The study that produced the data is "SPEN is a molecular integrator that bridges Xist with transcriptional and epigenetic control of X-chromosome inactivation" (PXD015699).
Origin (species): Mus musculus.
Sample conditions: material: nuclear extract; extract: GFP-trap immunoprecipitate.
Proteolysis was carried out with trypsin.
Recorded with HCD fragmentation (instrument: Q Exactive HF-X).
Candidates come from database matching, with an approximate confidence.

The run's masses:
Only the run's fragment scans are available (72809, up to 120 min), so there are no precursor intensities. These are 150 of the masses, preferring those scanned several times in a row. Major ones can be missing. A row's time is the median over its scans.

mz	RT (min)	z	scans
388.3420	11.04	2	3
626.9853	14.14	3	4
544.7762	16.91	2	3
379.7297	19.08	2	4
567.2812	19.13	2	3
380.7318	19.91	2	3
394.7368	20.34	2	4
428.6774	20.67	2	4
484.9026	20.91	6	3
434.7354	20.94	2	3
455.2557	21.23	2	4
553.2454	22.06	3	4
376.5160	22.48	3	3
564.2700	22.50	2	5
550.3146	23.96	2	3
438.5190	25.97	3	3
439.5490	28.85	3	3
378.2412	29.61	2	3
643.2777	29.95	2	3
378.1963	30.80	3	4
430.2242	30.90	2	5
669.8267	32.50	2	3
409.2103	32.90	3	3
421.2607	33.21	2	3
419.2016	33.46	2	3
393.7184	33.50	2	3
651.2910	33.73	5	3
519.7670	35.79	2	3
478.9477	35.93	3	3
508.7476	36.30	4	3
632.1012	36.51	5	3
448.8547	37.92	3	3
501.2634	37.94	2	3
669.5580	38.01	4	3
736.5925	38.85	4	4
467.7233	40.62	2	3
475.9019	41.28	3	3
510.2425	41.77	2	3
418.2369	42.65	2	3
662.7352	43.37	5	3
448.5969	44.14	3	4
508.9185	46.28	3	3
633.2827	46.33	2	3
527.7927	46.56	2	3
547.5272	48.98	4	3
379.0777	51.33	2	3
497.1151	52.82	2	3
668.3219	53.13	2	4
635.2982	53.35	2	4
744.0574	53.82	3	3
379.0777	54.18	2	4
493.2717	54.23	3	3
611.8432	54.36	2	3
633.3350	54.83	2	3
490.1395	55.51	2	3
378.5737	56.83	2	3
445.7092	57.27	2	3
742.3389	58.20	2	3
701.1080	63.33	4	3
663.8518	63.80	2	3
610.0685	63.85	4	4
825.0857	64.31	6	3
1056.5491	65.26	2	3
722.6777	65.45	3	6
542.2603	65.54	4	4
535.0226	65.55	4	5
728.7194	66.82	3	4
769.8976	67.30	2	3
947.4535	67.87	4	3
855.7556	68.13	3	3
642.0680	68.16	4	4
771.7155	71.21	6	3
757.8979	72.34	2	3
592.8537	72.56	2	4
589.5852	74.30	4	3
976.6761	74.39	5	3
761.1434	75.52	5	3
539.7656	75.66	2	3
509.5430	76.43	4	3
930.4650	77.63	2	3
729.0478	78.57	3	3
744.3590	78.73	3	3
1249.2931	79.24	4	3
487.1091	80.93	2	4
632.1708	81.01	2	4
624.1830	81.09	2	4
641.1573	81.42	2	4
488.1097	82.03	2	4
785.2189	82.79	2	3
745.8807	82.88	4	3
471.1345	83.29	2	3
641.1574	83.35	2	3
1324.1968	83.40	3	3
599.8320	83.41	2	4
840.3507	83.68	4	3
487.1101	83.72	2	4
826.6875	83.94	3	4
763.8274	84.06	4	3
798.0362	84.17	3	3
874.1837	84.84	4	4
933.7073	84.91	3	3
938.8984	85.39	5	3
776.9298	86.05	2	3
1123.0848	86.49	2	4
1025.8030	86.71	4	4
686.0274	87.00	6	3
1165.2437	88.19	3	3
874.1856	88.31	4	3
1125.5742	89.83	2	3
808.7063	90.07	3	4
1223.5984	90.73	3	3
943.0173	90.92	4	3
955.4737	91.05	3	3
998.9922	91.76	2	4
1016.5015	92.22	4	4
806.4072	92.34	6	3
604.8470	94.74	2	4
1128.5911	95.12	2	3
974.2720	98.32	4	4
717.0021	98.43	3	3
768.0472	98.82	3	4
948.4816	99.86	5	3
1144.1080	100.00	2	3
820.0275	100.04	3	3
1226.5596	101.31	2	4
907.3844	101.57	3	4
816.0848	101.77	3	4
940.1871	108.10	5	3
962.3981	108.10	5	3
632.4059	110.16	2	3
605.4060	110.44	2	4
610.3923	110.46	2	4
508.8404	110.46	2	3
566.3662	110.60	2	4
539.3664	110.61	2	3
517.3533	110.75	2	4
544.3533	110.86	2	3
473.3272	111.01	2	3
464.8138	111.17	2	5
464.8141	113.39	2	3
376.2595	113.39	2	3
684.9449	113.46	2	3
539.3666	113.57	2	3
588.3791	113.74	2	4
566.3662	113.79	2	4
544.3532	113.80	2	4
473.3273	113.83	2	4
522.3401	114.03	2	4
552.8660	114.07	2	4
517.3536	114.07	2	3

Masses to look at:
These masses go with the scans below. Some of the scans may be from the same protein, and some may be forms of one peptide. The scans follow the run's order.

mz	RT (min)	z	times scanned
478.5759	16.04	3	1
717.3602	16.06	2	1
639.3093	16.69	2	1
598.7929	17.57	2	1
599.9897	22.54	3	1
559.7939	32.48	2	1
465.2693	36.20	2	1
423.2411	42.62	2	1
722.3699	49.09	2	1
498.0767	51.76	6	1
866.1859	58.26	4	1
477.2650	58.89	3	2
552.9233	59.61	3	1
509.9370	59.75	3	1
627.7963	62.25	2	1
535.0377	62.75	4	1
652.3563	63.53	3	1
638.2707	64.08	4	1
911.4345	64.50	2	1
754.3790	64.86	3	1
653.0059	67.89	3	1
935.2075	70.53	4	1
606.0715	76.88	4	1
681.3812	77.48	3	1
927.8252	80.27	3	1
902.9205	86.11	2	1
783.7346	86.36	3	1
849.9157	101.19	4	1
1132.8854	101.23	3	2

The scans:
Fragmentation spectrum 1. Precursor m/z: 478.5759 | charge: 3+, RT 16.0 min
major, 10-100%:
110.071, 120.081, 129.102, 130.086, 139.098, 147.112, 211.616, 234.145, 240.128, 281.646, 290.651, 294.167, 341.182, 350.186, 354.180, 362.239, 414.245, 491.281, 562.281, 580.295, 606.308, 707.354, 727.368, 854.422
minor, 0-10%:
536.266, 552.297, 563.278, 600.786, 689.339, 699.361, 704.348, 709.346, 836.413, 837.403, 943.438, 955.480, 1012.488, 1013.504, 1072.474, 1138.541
Ion assignments: immonium H = 110.071, immonium F = 120.081, y1-H2O = 129.102, y1-NH3 = 130.086, y1 = 147.112, b3^2 = 211.616, y2 = 234.145, b4^2 = 240.128, b5-H2O^2 = 281.646, b5^2 = 290.651, b2 = 294.167, y6^2 = 354.180, y3 = 362.239, y4 = 491.281, a5 = 552.297, b5-H2O = 562.281, b5 = 580.295, b10^2 = 600.786, y5 = 606.308, y6-H2O = 689.339, y6 = 707.354, b6-H2O = 709.346, b6 = 727.368, y7-H2O = 836.413, y7-NH3 = 837.403, y7 = 854.422, b8 = 943.438, y8 = 955.480, y9 = 1012.488, b9 = 1072.474
ID: RHQGTFTDEKSK, probability 99%

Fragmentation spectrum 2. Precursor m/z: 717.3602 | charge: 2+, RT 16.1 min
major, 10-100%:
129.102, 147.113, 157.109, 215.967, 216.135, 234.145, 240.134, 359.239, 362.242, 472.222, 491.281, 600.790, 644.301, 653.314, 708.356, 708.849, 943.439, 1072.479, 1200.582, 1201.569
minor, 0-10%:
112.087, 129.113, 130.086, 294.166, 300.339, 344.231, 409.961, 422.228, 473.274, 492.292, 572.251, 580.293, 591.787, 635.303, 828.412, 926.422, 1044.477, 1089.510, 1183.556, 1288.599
The same neutral mass as scan 1, at another charge and at about the same time. The peaks in common include scan 1's b5, b8, b9, b10^2, y1, y2, y3 and y4.
Ion assignments: immonium R-NH3 = 112.087, y1-H2O = 129.102, a1 = 129.113, y1-NH3 = 130.086, y1 = 147.113, y2-H2O = 216.135, y2 = 234.145, b2 = 294.166, y3-H2O = 344.231, y3 = 362.242, b3 = 422.228, b8^2 = 472.222, y4-H2O = 473.274, y4 = 491.281, b5 = 580.293, b10-H2O^2 = 591.787, b10^2 = 600.790, b11-H2O^2 = 635.303, b11^2 = 644.301, p-H2O^2 = 708.356, p-NH3^2 = 708.849, b7 = 828.412, b8-NH3 = 926.422, b8 = 943.439, b9 = 1072.479, b10-NH3 = 1183.556, b10 = 1200.582
ID: RHQGTFTDEKSK, probability 99%

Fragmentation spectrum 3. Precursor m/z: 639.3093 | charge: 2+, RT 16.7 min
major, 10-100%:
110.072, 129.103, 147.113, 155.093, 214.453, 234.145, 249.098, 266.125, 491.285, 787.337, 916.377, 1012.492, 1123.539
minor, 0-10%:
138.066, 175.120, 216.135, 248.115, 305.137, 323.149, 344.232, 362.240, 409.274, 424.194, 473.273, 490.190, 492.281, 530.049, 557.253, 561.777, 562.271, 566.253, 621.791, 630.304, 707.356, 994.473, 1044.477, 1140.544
Relative to scan 2, the neutral mass is about 156.10 Da lighter. Recurring here: scan 2's y1, y2, y3 and y4. Shifted by that mass: that scan's b3 to 266.125 (b2 here), b5 to 424.194 (b4 here), b8 to 787.337 (b7 here), b9 to 916.377 (b8 here), b10 to 1044.477 (b9 here).
Ion assignments: immonium H = 110.072, y1-H2O = 129.103, y1 = 147.113, y2-H2O = 216.135, y2 = 234.145, b2-H2O = 248.115, b2-NH3 = 249.098, b2 = 266.125, b3-H2O = 305.137, b3 = 323.149, y3-H2O = 344.232, y3 = 362.240, b4 = 424.194, y4-H2O = 473.273, y4 = 491.285, b10-H2O^2 = 557.253, y10-H2O^2 = 561.777, y10-NH3^2 = 562.271, b10^2 = 566.253, p-H2O^2 = 630.304, y6 = 707.356, b7 = 787.337, b8 = 916.377, y9-H2O = 994.473, y9 = 1012.492, b9 = 1044.477, y10-NH3 = 1123.539, y10 = 1140.544
ID: HQGTFTDEKSK, probability 99%

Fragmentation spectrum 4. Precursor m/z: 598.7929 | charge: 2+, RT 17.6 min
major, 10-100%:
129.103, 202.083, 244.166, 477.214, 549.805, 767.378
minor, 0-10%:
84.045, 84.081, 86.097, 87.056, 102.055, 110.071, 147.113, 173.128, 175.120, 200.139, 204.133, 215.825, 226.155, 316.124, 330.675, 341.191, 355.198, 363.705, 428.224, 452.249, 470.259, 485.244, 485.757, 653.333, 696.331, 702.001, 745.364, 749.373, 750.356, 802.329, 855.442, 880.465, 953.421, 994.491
Ion assignments: immonium K-NH3 = 84.081, immonium L/I = 86.097, immonium N = 87.056, immonium H = 110.071, y1-H2O = 129.103, y1 = 147.113, b2 = 202.083, y2 = 204.133, b3 = 316.124, y3 = 341.191, y6 = 653.333, y7-H2O = 749.373, y7-NH3 = 750.356, y7 = 767.378, y8 = 880.465, y9 = 994.491
ID: SNNLNTPNHGK picked at isotope +1, probability 90%

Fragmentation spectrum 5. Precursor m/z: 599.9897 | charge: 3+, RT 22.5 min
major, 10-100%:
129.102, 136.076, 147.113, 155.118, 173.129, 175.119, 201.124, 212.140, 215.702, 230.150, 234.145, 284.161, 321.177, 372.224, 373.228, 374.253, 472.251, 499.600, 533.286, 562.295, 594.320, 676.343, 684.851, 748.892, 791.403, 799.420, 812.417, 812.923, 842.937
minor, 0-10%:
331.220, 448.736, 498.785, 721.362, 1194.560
Ion assignments: a2 = 173.129, y1 = 175.119, b2 = 201.124, internal TK-H2O = 212.140, internal TK = 230.150, b3-H2O = 284.161, y2 = 331.220, y8^2 = 498.785, y12^3 = 499.600, y13^3 = 533.286, y14^3 = 562.295, p-NH3^3 = 594.320, y11-NH3^2 = 676.343, y11^2 = 684.851, y12^2 = 748.892, y13^2 = 799.420, b14^2 = 812.417, b14^2 13C = 812.923, y14^2 = 842.937
ID: ISTKNEEPVRSPERR, probability 95%

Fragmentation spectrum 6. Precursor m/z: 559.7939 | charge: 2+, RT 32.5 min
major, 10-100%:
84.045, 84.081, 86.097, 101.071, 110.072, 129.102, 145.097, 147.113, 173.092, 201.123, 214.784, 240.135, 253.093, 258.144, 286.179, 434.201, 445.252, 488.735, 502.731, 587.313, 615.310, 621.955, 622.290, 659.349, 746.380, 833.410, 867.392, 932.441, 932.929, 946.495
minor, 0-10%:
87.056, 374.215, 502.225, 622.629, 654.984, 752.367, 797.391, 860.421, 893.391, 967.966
Ion assignments: immonium Q-NH3 = 84.045, immonium L/I = 86.097, immonium Q = 101.071, a2 = 145.097, b2 = 173.092, internal LS = 201.123, b3 = 286.179, y3 = 374.215, y4 = 445.252, y6 = 659.349, y7 = 746.380, y8 = 833.410, y9 = 946.495
ID: TALSSVDAAQR, probability 99%

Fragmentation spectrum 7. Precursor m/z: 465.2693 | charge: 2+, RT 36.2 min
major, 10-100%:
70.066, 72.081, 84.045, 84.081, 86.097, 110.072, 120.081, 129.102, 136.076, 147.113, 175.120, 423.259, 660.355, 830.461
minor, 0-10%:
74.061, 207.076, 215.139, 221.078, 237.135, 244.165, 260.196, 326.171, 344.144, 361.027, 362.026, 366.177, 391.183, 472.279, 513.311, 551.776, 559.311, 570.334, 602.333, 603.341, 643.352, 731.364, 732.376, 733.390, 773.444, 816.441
Ion assignments: immonium P = 70.066, immonium V = 72.081, immonium T = 74.061, immonium E-H2O = 84.045, immonium K-NH3 = 84.081, immonium L/I = 86.097, a2 = 129.102, y1 = 147.113, internal IT = 215.139, internal PVE = 326.171, y4 = 472.279, y5 = 559.311, y6 = 660.355, y7 = 773.444, y8 = 830.461
ID: VGITSPVEK, probability 99%

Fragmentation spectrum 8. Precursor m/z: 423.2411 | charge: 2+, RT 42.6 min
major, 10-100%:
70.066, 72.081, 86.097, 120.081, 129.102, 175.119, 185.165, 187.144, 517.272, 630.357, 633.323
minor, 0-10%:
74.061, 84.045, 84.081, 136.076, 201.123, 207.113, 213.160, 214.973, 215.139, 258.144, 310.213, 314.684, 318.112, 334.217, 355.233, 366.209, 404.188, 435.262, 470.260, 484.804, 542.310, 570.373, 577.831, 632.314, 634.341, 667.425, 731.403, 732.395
Ion assignments: immonium V = 72.081, immonium L/I = 86.097, immonium Y = 136.076, a2 = 185.165, b2 = 213.160, y3 = 355.233, y4 = 470.260, y5 = 633.323, y6 = 732.395
ID: LVYDGIR(+10.01), probability 70%; or something unlisted, probability 30%

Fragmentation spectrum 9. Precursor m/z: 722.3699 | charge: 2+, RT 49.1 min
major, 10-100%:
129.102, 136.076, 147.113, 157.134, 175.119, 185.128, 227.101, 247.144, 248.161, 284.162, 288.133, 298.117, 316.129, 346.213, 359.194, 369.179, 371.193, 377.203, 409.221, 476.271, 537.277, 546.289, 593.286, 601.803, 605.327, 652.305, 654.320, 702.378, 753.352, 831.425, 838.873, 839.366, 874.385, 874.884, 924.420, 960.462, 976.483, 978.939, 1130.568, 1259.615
Ion assignments: y1-H2O = 129.102, y1 = 147.113, a2 = 157.134, b2 = 185.128, b4 = 371.193, y10^2 = 537.277, y6 = 605.327, y7 = 702.378, y8 = 831.425, y9 = 960.462, y11 = 1130.568, y12 = 1259.615
ID: AIEGLEEPNGSSLK, probability 99%

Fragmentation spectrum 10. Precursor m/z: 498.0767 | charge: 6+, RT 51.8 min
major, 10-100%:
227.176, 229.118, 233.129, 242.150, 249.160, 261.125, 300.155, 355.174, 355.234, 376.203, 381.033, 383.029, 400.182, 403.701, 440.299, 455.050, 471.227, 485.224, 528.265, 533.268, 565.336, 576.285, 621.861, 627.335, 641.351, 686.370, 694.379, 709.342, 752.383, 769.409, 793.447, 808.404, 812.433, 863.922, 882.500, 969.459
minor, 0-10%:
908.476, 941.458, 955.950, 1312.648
Ion assignments: b6^2 = 355.174, internal PSSQ = 400.182, b7^2 = 403.701, b5-H2O = 528.265, y5-NH3 = 641.351, y10^2 = 686.370, b6 = 709.342, y12^2 = 808.404, y13-NH3^2 = 863.922, a8 = 941.458, b8 = 969.459
ID: ASHHIYPYPSSQEDEEWLRPVMRR, probability 60%; or something unlisted, probability 40%

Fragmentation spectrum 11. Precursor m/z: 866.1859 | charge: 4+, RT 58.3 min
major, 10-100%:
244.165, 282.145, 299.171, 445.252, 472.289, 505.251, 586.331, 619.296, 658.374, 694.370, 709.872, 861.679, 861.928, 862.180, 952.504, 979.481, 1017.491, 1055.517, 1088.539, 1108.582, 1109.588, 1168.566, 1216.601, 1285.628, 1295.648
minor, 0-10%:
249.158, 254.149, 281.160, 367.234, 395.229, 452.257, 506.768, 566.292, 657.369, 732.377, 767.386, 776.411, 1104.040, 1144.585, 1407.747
Ion assignments: b3-H2O = 281.160, b3-NH3 = 282.145, b3 = 299.171, b4-NH3 = 395.229, y4 = 445.252, b10-H2O^2 = 506.768, b6-NH3 = 566.292, y14^2 = 709.872, y15^2 = 767.386, b8-H2O = 776.411, p-H2O^4 = 861.679, p-NH3^4 = 861.928, p-NH3^4 13C = 862.180, y29^3 = 979.481, y30^3 = 1017.491, y21^2 = 1104.040, b11-H2O = 1109.588, y24^2 = 1216.601
ID: QAVINGPNVHPGASMVINEDGSRTALSSVDAAQR, probability 60%; or something unlisted, probability 40%

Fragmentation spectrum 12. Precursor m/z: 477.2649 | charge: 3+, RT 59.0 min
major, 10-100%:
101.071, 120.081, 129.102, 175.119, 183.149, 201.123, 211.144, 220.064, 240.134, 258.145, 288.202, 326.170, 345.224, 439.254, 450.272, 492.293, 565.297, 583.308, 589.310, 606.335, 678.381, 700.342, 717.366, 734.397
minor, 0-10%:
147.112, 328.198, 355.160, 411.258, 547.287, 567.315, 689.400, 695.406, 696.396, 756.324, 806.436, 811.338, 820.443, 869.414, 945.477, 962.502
Ion assignments: immonium Q = 101.071, immonium F = 120.081, y1 = 175.119, internal PI-CO = 183.149, internal PI = 211.144, b2-H2O = 240.134, b2 = 258.145, y2 = 288.202, internal PID = 326.170, y3-NH3 = 328.198, y3 = 345.224, internal PIDL = 439.254, b4-H2O = 450.272, y4 = 492.293, b5-H2O = 565.297, internal PIDLQ = 567.315, b5 = 583.308, y5-NH3 = 589.310, y5 = 606.335, b6-H2O = 678.381, b6 = 696.396, y6-NH3 = 717.366, y6 = 734.397, b7-H2O = 806.436, y8-NH3 = 945.477, y8 = 962.502
ID: EKPIDLQNFGLR, probability 99%

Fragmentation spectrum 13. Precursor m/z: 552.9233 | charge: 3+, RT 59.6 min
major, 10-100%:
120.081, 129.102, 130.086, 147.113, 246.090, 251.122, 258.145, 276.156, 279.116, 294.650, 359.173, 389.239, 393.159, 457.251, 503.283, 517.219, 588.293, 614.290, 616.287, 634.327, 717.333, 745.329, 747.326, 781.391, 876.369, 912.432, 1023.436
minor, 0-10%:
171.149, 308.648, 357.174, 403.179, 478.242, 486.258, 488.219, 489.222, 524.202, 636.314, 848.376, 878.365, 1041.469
Ion assignments: immonium F = 120.081, y1-H2O = 129.102, y1-NH3 = 130.086, y1 = 147.113, internal MN = 246.090, internal MF-CO = 251.122, y2-H2O = 258.145, y2 = 276.156, internal MF = 279.116, b5^2 = 308.648, internal NIE = 357.174, internal MNI = 359.173, y3 = 389.239, internal FMN = 393.159, b3 = 403.179, y4-NH3 = 486.258, internal MNIE = 488.219, a4 = 489.222, y4 = 503.283, b4 = 517.219, internal MFMN = 524.202, a5 = 588.293, b5 = 616.287, y5 = 634.327, a6 = 717.333, b6 = 745.329, y6 = 781.391, a7 = 848.376, b7 = 876.369, y7 = 912.432, b8 = 1023.436, y8 = 1041.469
ID: MDRNVEMFMNIEK, probability 99%

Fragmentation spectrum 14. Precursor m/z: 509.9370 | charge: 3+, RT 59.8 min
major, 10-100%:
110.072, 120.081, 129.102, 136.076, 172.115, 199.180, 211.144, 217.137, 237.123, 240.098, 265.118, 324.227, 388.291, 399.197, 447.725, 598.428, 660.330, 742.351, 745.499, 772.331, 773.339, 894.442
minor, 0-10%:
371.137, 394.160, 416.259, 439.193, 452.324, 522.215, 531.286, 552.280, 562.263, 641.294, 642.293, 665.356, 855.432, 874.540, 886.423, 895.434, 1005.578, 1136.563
Ion assignments: immonium F = 120.081, y1-H2O = 129.102, immonium Y = 136.076, a2 = 237.123, b2 = 265.118, internal PLL = 324.227, y3 = 388.291, b3 = 394.160, internal PLLK = 452.324, b4 = 522.215, y5 = 598.428, y6 = 745.499, y7 = 874.540, y8 = 1005.578
ID: TYEQMEFPLLKK picked at isotope +1, probability 99%

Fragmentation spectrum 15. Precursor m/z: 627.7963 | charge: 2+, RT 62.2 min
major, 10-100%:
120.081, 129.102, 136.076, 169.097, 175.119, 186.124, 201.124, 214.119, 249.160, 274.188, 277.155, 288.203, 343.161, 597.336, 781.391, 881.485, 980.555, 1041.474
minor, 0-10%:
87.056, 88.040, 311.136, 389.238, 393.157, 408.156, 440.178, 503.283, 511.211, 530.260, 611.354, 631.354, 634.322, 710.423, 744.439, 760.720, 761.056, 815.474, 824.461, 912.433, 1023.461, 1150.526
Relative to scan 13, this peptide measures about 402.17 Da lighter. Shared peaks include scan 13's y3, y4, y5, y6, y7 and y8. Moved by the same mass: scan 13's b5 to 214.119 (b2 here), b6 to 343.161 (b3 here).
Ion assignments: a1 = 87.056, immonium F = 120.081, y1-H2O = 129.102, a2 = 186.124, b2 = 214.119, b3 = 343.161, y3 = 389.238, internal FMN = 393.157, internal EMF = 408.156, y4 = 503.283, y5 = 634.322, y6 = 781.391, y7 = 912.433, y8-H2O = 1023.461, y8 = 1041.474
ID: NVEMFMNIEK, probability 99%

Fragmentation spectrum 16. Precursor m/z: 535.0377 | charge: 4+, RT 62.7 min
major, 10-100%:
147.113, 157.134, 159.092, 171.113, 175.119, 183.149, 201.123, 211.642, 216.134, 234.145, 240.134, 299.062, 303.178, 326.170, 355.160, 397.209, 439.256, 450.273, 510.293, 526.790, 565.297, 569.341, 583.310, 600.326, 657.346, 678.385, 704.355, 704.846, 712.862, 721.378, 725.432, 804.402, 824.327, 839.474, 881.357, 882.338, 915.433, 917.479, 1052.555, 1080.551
Ion assignments: y1 = 147.113, internal GL = 171.113, y2-H2O = 216.134, y2 = 234.145, b2-H2O = 240.134, internal PID = 326.170, y3 = 397.209, internal PIDL = 439.256, b4-H2O = 450.273, y4 = 510.293, y9^2 = 526.790, b5-H2O = 565.297, b5 = 583.310, y10^2 = 600.326, y11^2 = 657.346, b6-H2O = 678.385, y12-NH3^2 = 712.862, y12^2 = 721.378
ID: EKPIDLQNFGLRTDIYSK, probability 99%

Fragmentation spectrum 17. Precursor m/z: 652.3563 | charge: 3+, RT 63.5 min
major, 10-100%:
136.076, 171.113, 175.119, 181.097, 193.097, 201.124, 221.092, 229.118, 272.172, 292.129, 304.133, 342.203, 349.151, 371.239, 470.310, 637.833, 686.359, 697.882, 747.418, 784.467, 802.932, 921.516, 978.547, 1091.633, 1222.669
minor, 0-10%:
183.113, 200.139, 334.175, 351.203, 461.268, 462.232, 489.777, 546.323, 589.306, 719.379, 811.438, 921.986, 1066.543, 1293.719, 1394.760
Ion assignments: immonium Y = 136.076, b2 = 171.113, y1 = 175.119, internal VT-H2O = 183.113, internal GY-CO = 193.097, internal VT = 201.124, internal GY = 221.092, y2 = 272.172, internal YQ = 292.129, internal TAM = 304.133, b3 = 334.175, internal GYQ = 349.151, y3 = 371.239, y8^2 = 461.268, b4 = 462.232, y4 = 470.310, y9^2 = 489.777, y10^2 = 546.323, y13^2 = 697.882, y14^2 = 747.418, y7 = 784.467, y15-NH3^2 = 802.932, y15^2 = 811.438, y8 = 921.516, y9 = 978.547, y10 = 1091.633, y11 = 1222.669, y12 = 1293.719, y13 = 1394.760
ID: IGYQVTAMIGHTNVVVPR, probability 99%

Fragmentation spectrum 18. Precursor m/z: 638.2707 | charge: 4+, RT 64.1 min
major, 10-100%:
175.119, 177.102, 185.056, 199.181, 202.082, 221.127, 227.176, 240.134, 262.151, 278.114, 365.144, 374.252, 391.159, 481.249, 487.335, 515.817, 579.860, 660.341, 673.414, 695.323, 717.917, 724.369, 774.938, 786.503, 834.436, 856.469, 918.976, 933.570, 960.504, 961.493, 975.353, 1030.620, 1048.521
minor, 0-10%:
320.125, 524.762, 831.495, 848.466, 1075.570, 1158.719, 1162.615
Ion assignments: y1 = 175.119, y2 = 262.151, y11^2 = 695.323, b8 = 975.353
ID: HEMDFDAEWLFENHDEKDSR, probability 60%; or something unlisted, probability 40%

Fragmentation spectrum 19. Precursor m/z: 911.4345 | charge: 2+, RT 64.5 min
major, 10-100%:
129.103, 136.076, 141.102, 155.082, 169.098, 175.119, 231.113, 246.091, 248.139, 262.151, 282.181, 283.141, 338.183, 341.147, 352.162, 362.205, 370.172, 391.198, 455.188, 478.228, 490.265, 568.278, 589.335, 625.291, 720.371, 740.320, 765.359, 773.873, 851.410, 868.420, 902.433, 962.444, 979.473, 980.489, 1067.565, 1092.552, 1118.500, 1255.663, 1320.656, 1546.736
Ion assignments: y1-H2O = 129.103, a2 = 248.139, internal PEN = 341.147, y4 = 362.205, internal PENN = 455.188, y5 = 490.265, y6 = 589.335, y7 = 720.371, y14-NH3^2 = 765.359, y14^2 = 773.873, y8 = 851.410, p-H2O^2 = 902.433, y9-NH3 = 962.444, y9 = 979.473, y10 = 1092.552, y12 = 1320.656, y14 = 1546.736
ID: QFPENNLQMMVQSGAK, probability 99%

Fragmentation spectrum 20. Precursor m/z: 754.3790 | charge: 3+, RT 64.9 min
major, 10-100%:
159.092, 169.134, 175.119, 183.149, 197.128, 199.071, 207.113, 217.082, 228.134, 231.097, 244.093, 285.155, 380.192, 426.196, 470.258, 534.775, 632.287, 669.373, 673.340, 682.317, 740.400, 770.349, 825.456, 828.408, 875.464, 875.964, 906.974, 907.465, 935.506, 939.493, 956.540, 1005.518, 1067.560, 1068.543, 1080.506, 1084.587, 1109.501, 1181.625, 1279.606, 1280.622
Ion assignments: y2-H2O = 217.082, b10^2 = 470.258, b11^2 = 534.775, b9 = 825.456, b10 = 939.493, b20-NH3^2 = 1005.518, b11 = 1068.543, y10 = 1080.506, b12 = 1181.625
ID: AGAAGRDLLNELGSTKEELTES, probability 60%; or something unlisted, probability 40%

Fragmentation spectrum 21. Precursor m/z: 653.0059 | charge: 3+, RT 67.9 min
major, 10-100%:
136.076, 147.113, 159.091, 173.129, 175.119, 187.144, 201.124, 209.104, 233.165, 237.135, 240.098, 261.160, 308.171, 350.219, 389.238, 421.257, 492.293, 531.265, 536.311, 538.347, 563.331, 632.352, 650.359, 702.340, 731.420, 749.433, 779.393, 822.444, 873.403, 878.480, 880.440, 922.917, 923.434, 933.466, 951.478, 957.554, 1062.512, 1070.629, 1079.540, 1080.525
Ion assignments: y1 = 147.113, b2 = 209.104, internal FL-CO = 233.165, internal HV = 237.135, internal FL = 261.160, b3 = 308.171, internal HVL = 350.219, y3 = 389.238, b4 = 421.257, b5 = 492.293, y9-H2O^2 = 531.265, y4 = 536.311, b6 = 563.331, b7-H2O = 632.352, b7 = 650.359, b14-H2O^2 = 702.340, b8-H2O = 731.420, b8 = 749.433, y6 = 779.393, b9 = 878.480, y7 = 880.440, y8-H2O = 933.466, y8 = 951.478, y9-NH3 = 1062.512, y9 = 1079.540
ID: AHVLAASVEQATENFLEK, probability 98%

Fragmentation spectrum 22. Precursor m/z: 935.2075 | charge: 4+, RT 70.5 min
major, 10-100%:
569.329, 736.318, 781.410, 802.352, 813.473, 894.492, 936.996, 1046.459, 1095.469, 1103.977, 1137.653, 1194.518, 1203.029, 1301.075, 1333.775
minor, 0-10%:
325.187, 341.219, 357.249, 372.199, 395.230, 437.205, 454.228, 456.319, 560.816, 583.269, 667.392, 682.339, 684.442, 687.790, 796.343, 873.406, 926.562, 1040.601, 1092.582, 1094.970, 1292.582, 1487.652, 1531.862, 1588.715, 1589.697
Ion assignments: internal PNI = 325.187, y3 = 357.249, b3 = 372.199, internal PTPV = 395.230, b7^2 = 437.205, internal PNIE = 454.228, y4 = 456.319, y10-NH3^2 = 560.816, y10^2 = 569.329, internal PNIEE = 583.269, y12^2 = 667.392, internal PNIEEV = 682.339, b11^2 = 687.790, b18^3 = 736.318, b20^3 = 802.352, y7 = 813.473, b7 = 873.406, y8 = 926.562, y9 = 1040.601, b17^2 = 1046.459, b18-H2O^2 = 1094.970, b18-NH3^2 = 1095.469, b18^2 = 1103.977, y10 = 1137.653, b20-NH3^2 = 1194.518, b20^2 = 1203.029, b22-NH3^2 = 1292.582, b22^2 = 1301.075, y12 = 1333.775, b12 = 1487.652, y14 = 1531.862, b13 = 1588.715
ID: RSQKEEDEQEDLTKDMEDPTPVPNIEEVVLPK, probability 90%

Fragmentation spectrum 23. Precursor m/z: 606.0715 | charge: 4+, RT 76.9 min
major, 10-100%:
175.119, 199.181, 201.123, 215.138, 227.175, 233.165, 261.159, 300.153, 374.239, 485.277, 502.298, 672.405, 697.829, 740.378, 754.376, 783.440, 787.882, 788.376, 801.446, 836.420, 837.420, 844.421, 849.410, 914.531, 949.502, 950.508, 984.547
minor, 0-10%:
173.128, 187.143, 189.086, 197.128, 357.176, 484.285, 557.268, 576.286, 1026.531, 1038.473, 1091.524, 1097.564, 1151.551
Ion assignments: a2 = 189.086, internal IL-CO = 199.181, internal IL = 227.175, internal LEG = 300.153, internal DQI = 357.176, y3 = 374.239, y4-H2O = 484.285, y4-NH3 = 485.277, y4 = 502.298, b10^2 = 576.286, y6 = 672.405, b12^2 = 697.829, b13^2 = 754.376, y7-H2O = 783.440, y7 = 801.446, y8 = 914.531, b9 = 1038.473, b10 = 1151.551
ID: SEALHKEDQIQDILEGLQNLK, probability 90%

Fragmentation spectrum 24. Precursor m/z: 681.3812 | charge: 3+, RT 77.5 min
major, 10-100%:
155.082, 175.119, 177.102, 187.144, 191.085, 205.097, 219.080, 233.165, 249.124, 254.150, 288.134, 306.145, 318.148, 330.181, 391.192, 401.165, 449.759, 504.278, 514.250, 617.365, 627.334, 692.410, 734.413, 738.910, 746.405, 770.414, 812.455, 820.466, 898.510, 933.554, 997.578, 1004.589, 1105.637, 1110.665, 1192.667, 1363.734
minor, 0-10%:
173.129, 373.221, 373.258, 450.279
Ion assignments: y1 = 175.119, a2 = 177.102, b2 = 205.097, internal FT = 249.124, b3-H2O = 288.134, b3 = 306.145, y3 = 373.258, internal GVED = 401.165, y8^2 = 449.759, y13^2 = 734.413, y7 = 770.414, y15^2 = 812.455, y8 = 898.510, y9 = 997.578, y10 = 1110.665
ID: GFTLGVEDILVKPNADVVR, probability 99%
Probable co-eluting peptide: M(+15.99)AVTFIGNSTAIQELFKR (3+), giving b2 = 219.080, b3 = 318.148, y3 = 450.279, y5 = 692.410, y6 = 820.466, y7 = 933.554, y8 = 1004.589, y9 = 1105.637, y10 = 1192.667, y12 = 1363.734

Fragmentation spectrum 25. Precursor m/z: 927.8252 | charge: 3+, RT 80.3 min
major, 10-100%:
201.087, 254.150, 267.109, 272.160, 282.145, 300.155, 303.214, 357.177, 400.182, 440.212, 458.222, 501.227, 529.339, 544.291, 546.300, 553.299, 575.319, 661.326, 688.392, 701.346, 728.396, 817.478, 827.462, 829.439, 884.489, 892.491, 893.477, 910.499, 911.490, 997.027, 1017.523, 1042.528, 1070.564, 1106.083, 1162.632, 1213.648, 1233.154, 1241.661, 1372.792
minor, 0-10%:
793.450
Ion assignments: b2 = 201.087, a3 = 272.160, b3-H2O = 282.145, b3 = 300.155, y2 = 303.214, b4 = 357.177, b5-H2O = 440.212, b5 = 458.222, y4 = 546.300, b6-H2O = 553.299, y5 = 661.326, y7-H2O = 884.489, b18^2 = 997.027, y17^2 = 1070.564, y18^2 = 1106.083, y19^2 = 1162.632, y21-NH3^2 = 1233.154, y21^2 = 1241.661, y11 = 1372.792
ID: (+42.01)-ASVGTLAFDEYGRPFLIIKDQDRK, probability 99%

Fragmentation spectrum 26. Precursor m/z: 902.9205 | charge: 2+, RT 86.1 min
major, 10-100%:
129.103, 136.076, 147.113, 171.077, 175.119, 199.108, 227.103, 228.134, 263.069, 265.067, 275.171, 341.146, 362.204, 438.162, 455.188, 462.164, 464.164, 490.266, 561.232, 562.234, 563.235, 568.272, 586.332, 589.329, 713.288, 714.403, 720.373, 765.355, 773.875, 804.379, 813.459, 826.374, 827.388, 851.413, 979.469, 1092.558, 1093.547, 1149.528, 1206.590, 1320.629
Compared with scan 19, this peptide measures about 17.03 Da lighter. Shared peaks include scan 19's y5, y6, y7, y8, y9, y10, y12 and y14^2.
Ion assignments: y1-H2O = 129.103, y1 = 147.113, y3 = 275.171, internal PEN = 341.146, y4 = 362.204, internal PENN = 455.188, y5 = 490.266, internal PENNL = 568.272, y6 = 589.329, b6 = 713.288, y7 = 720.373, y14-NH3^2 = 765.355, y14^2 = 773.875, b7 = 826.374, y8 = 851.413, y9 = 979.469, y10 = 1092.558, y11 = 1206.590, y12 = 1320.629
ID: (-17.03)-QFPENNLQMMVQSGAK, probability 99%

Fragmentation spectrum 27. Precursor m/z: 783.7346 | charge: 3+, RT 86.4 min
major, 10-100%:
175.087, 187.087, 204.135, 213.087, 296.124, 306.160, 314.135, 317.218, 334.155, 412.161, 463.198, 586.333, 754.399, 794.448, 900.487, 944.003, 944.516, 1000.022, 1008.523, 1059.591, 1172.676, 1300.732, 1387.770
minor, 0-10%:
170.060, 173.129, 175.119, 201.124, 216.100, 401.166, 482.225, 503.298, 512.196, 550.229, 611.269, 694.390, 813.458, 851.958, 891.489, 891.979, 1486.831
Ion assignments: internal TV-CO = 173.129, internal TV = 201.124, y2 = 204.135, internal PD = 213.087, internal SQ = 216.100, internal ESP-H2O = 296.124, a2 = 306.160, internal ESP = 314.135, y3 = 317.218, b2 = 334.155, internal SPDT = 401.166, b3 = 463.198, y4 = 503.298, b4 = 550.229, y12^2 = 694.390, y14^2 = 794.448, y15^2 = 851.958, y16-H2O^2 = 891.489, y16-NH3^2 = 891.979, y16^2 = 900.487, y17^2 = 944.003, y18^2 = 1008.523, y9 = 1059.591, y10 = 1172.676, y11 = 1300.732, y12 = 1387.770, y13 = 1486.831
ID: FWESPDTVSQLDSVRVWLGK, probability 99%

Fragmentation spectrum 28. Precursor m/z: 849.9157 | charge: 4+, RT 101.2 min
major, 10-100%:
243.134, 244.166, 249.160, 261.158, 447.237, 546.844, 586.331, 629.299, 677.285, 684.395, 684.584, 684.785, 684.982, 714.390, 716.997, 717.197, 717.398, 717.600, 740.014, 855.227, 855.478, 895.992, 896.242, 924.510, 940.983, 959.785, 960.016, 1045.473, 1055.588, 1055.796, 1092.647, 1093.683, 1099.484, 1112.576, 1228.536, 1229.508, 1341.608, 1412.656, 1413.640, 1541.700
Ion assignments: y2 = 261.158, y3 = 447.237, b7 = 629.299, y5 = 677.285, y15^2 = 940.983, b10 = 1045.473, y8 = 1099.484, y18^2 = 1112.576, y9 = 1228.536, y10 = 1341.608, y11 = 1412.656, y12 = 1541.700
ID: GASAGREWTEQETLLLLEALEMYKDDWNK, probability 90%

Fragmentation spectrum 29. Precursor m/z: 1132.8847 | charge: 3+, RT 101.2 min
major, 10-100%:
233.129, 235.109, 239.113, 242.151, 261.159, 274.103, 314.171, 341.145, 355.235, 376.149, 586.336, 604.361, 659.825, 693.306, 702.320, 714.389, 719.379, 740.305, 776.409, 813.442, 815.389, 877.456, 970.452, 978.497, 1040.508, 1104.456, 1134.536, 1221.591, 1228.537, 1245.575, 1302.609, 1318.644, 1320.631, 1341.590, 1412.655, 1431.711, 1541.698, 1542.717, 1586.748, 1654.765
The same neutral mass as scan 28, at another charge and at about the same time. Shared peaks include scan 28's y2, y9, y10, y11 and y12.
Ion assignments: y2 = 261.159, b13-H2O^2 = 693.306, b13^2 = 702.320, b8 = 815.389, y9 = 1228.537, y10 = 1341.590, y11 = 1412.655, y12 = 1541.698, y13 = 1654.765
ID: GASAGREWTEQETLLLLEALEMYKDDWNK, probability 90%

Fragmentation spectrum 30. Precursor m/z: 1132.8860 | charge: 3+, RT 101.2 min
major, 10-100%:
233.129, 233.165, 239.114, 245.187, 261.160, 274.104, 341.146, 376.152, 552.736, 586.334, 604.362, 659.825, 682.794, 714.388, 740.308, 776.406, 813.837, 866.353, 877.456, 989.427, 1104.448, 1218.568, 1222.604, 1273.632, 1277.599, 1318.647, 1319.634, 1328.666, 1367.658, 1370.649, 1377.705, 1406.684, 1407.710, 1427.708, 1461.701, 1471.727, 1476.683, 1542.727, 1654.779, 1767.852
Ion assignments: y2 = 261.160, y13 = 1654.779, y14 = 1767.852
ID: GASAGREWTEQETLLLLEALEMYKDDWNK, probability 60%; or something unlisted, probability 40%

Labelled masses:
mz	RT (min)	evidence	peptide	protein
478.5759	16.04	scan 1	RHQGTFTDEKSK	Smarcc1
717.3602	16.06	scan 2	RHQGTFTDEKSK	Smarcc1
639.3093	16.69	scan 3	HQGTFTDEKSK	Smarcc1
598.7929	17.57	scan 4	SNNLNTPNHGK picked at isotope +1	Zfp292
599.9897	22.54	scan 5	ISTKNEEPVRSPERR	Smarcc1
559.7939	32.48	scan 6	TALSSVDAAQR	Polr1a
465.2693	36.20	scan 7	VGITSPVEK	Kmt2d
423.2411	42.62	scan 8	LVYDGIR(+10.01) (uncertain)	Ctnna1, if the peptide is right
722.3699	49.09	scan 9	AIEGLEEPNGSSLK	Kat6b
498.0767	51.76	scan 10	ASHHIYPYPSSQEDEEWLRPVMRR (uncertain)	Smarcc1, if the peptide is right
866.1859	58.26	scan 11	QAVINGPNVHPGASMVINEDGSRTALSSVDAAQR (uncertain)	Polr1a, if the peptide is right
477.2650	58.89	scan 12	EKPIDLQNFGLR	Smarcc1
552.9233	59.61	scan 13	MDRNVEMFMNIEK	Smarcc1
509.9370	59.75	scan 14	TYEQMEFPLLKK picked at isotope +1	Adnp
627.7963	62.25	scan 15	NVEMFMNIEK	Smarcc1
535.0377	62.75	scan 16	EKPIDLQNFGLRTDIYSK	Smarcc1
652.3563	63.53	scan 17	IGYQVTAMIGHTNVVVPR	Adnp
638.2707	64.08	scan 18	HEMDFDAEWLFENHDEKDSR (uncertain)	Adnp, if the peptide is right
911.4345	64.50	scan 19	QFPENNLQMMVQSGAK	Polr1a
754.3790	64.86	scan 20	AGAAGRDLLNELGSTKEELTES (uncertain)	Wdr11, if the peptide is right
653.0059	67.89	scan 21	AHVLAASVEQATENFLEK	Ctnna1
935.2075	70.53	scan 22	RSQKEEDEQEDLTKDMEDPTPVPNIEEVVLPK	Smarcc1
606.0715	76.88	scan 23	SEALHKEDQIQDILEGLQNLK	Zfp292
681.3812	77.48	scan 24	GFTLGVEDILVKPNADVVR	Polr1a
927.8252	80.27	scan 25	(+42.01)-ASVGTLAFDEYGRPFLIIKDQDRK	Cct5
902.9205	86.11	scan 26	(-17.03)-QFPENNLQMMVQSGAK	Polr1a
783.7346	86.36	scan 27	FWESPDTVSQLDSVRVWLGK	Smarcc1
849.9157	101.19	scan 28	GASAGREWTEQETLLLLEALEMYKDDWNK	Smarcc1
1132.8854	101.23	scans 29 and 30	GASAGREWTEQETLLLLEALEMYKDDWNK	Smarcc1

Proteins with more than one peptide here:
- Scans 1, 2, 3, 5, 12, 13, 15, 16, 22, 27, 28 and 29: 10 peptides of SWI/SNF complex subunit SMARCC1 (Smarcc1, P97496). These scans cover residues 41-60, 144-156, 189-200, 299-313, 355-386, 590-607 and 615-643 of its 1104 residues. Scans 10 and 30 may belong here too.
- Scans 4 and 23: 2 peptides of Zinc finger protein 292 (Zfp292, Q9Z2U2). These scans cover residues 1129-1139 and 1806-1826 of its 2698 residues.
- Scans 6, 19, 24 and 26: 3 peptides of DNA-directed RNA polymerase I subunit RPA1 (Polr1a, O35134). These scans cover residues 512-522, 801-819 and 895-910 of its 1717 residues. Scan 11 may belong here too.
- Scans 14 and 17: 2 peptides of Activity-dependent neuroprotector homeobox protein (Adnp, Q9Z103). These scans cover residues 247-264 and 717-728 of its 1108 residues. Scan 18 may belong here too.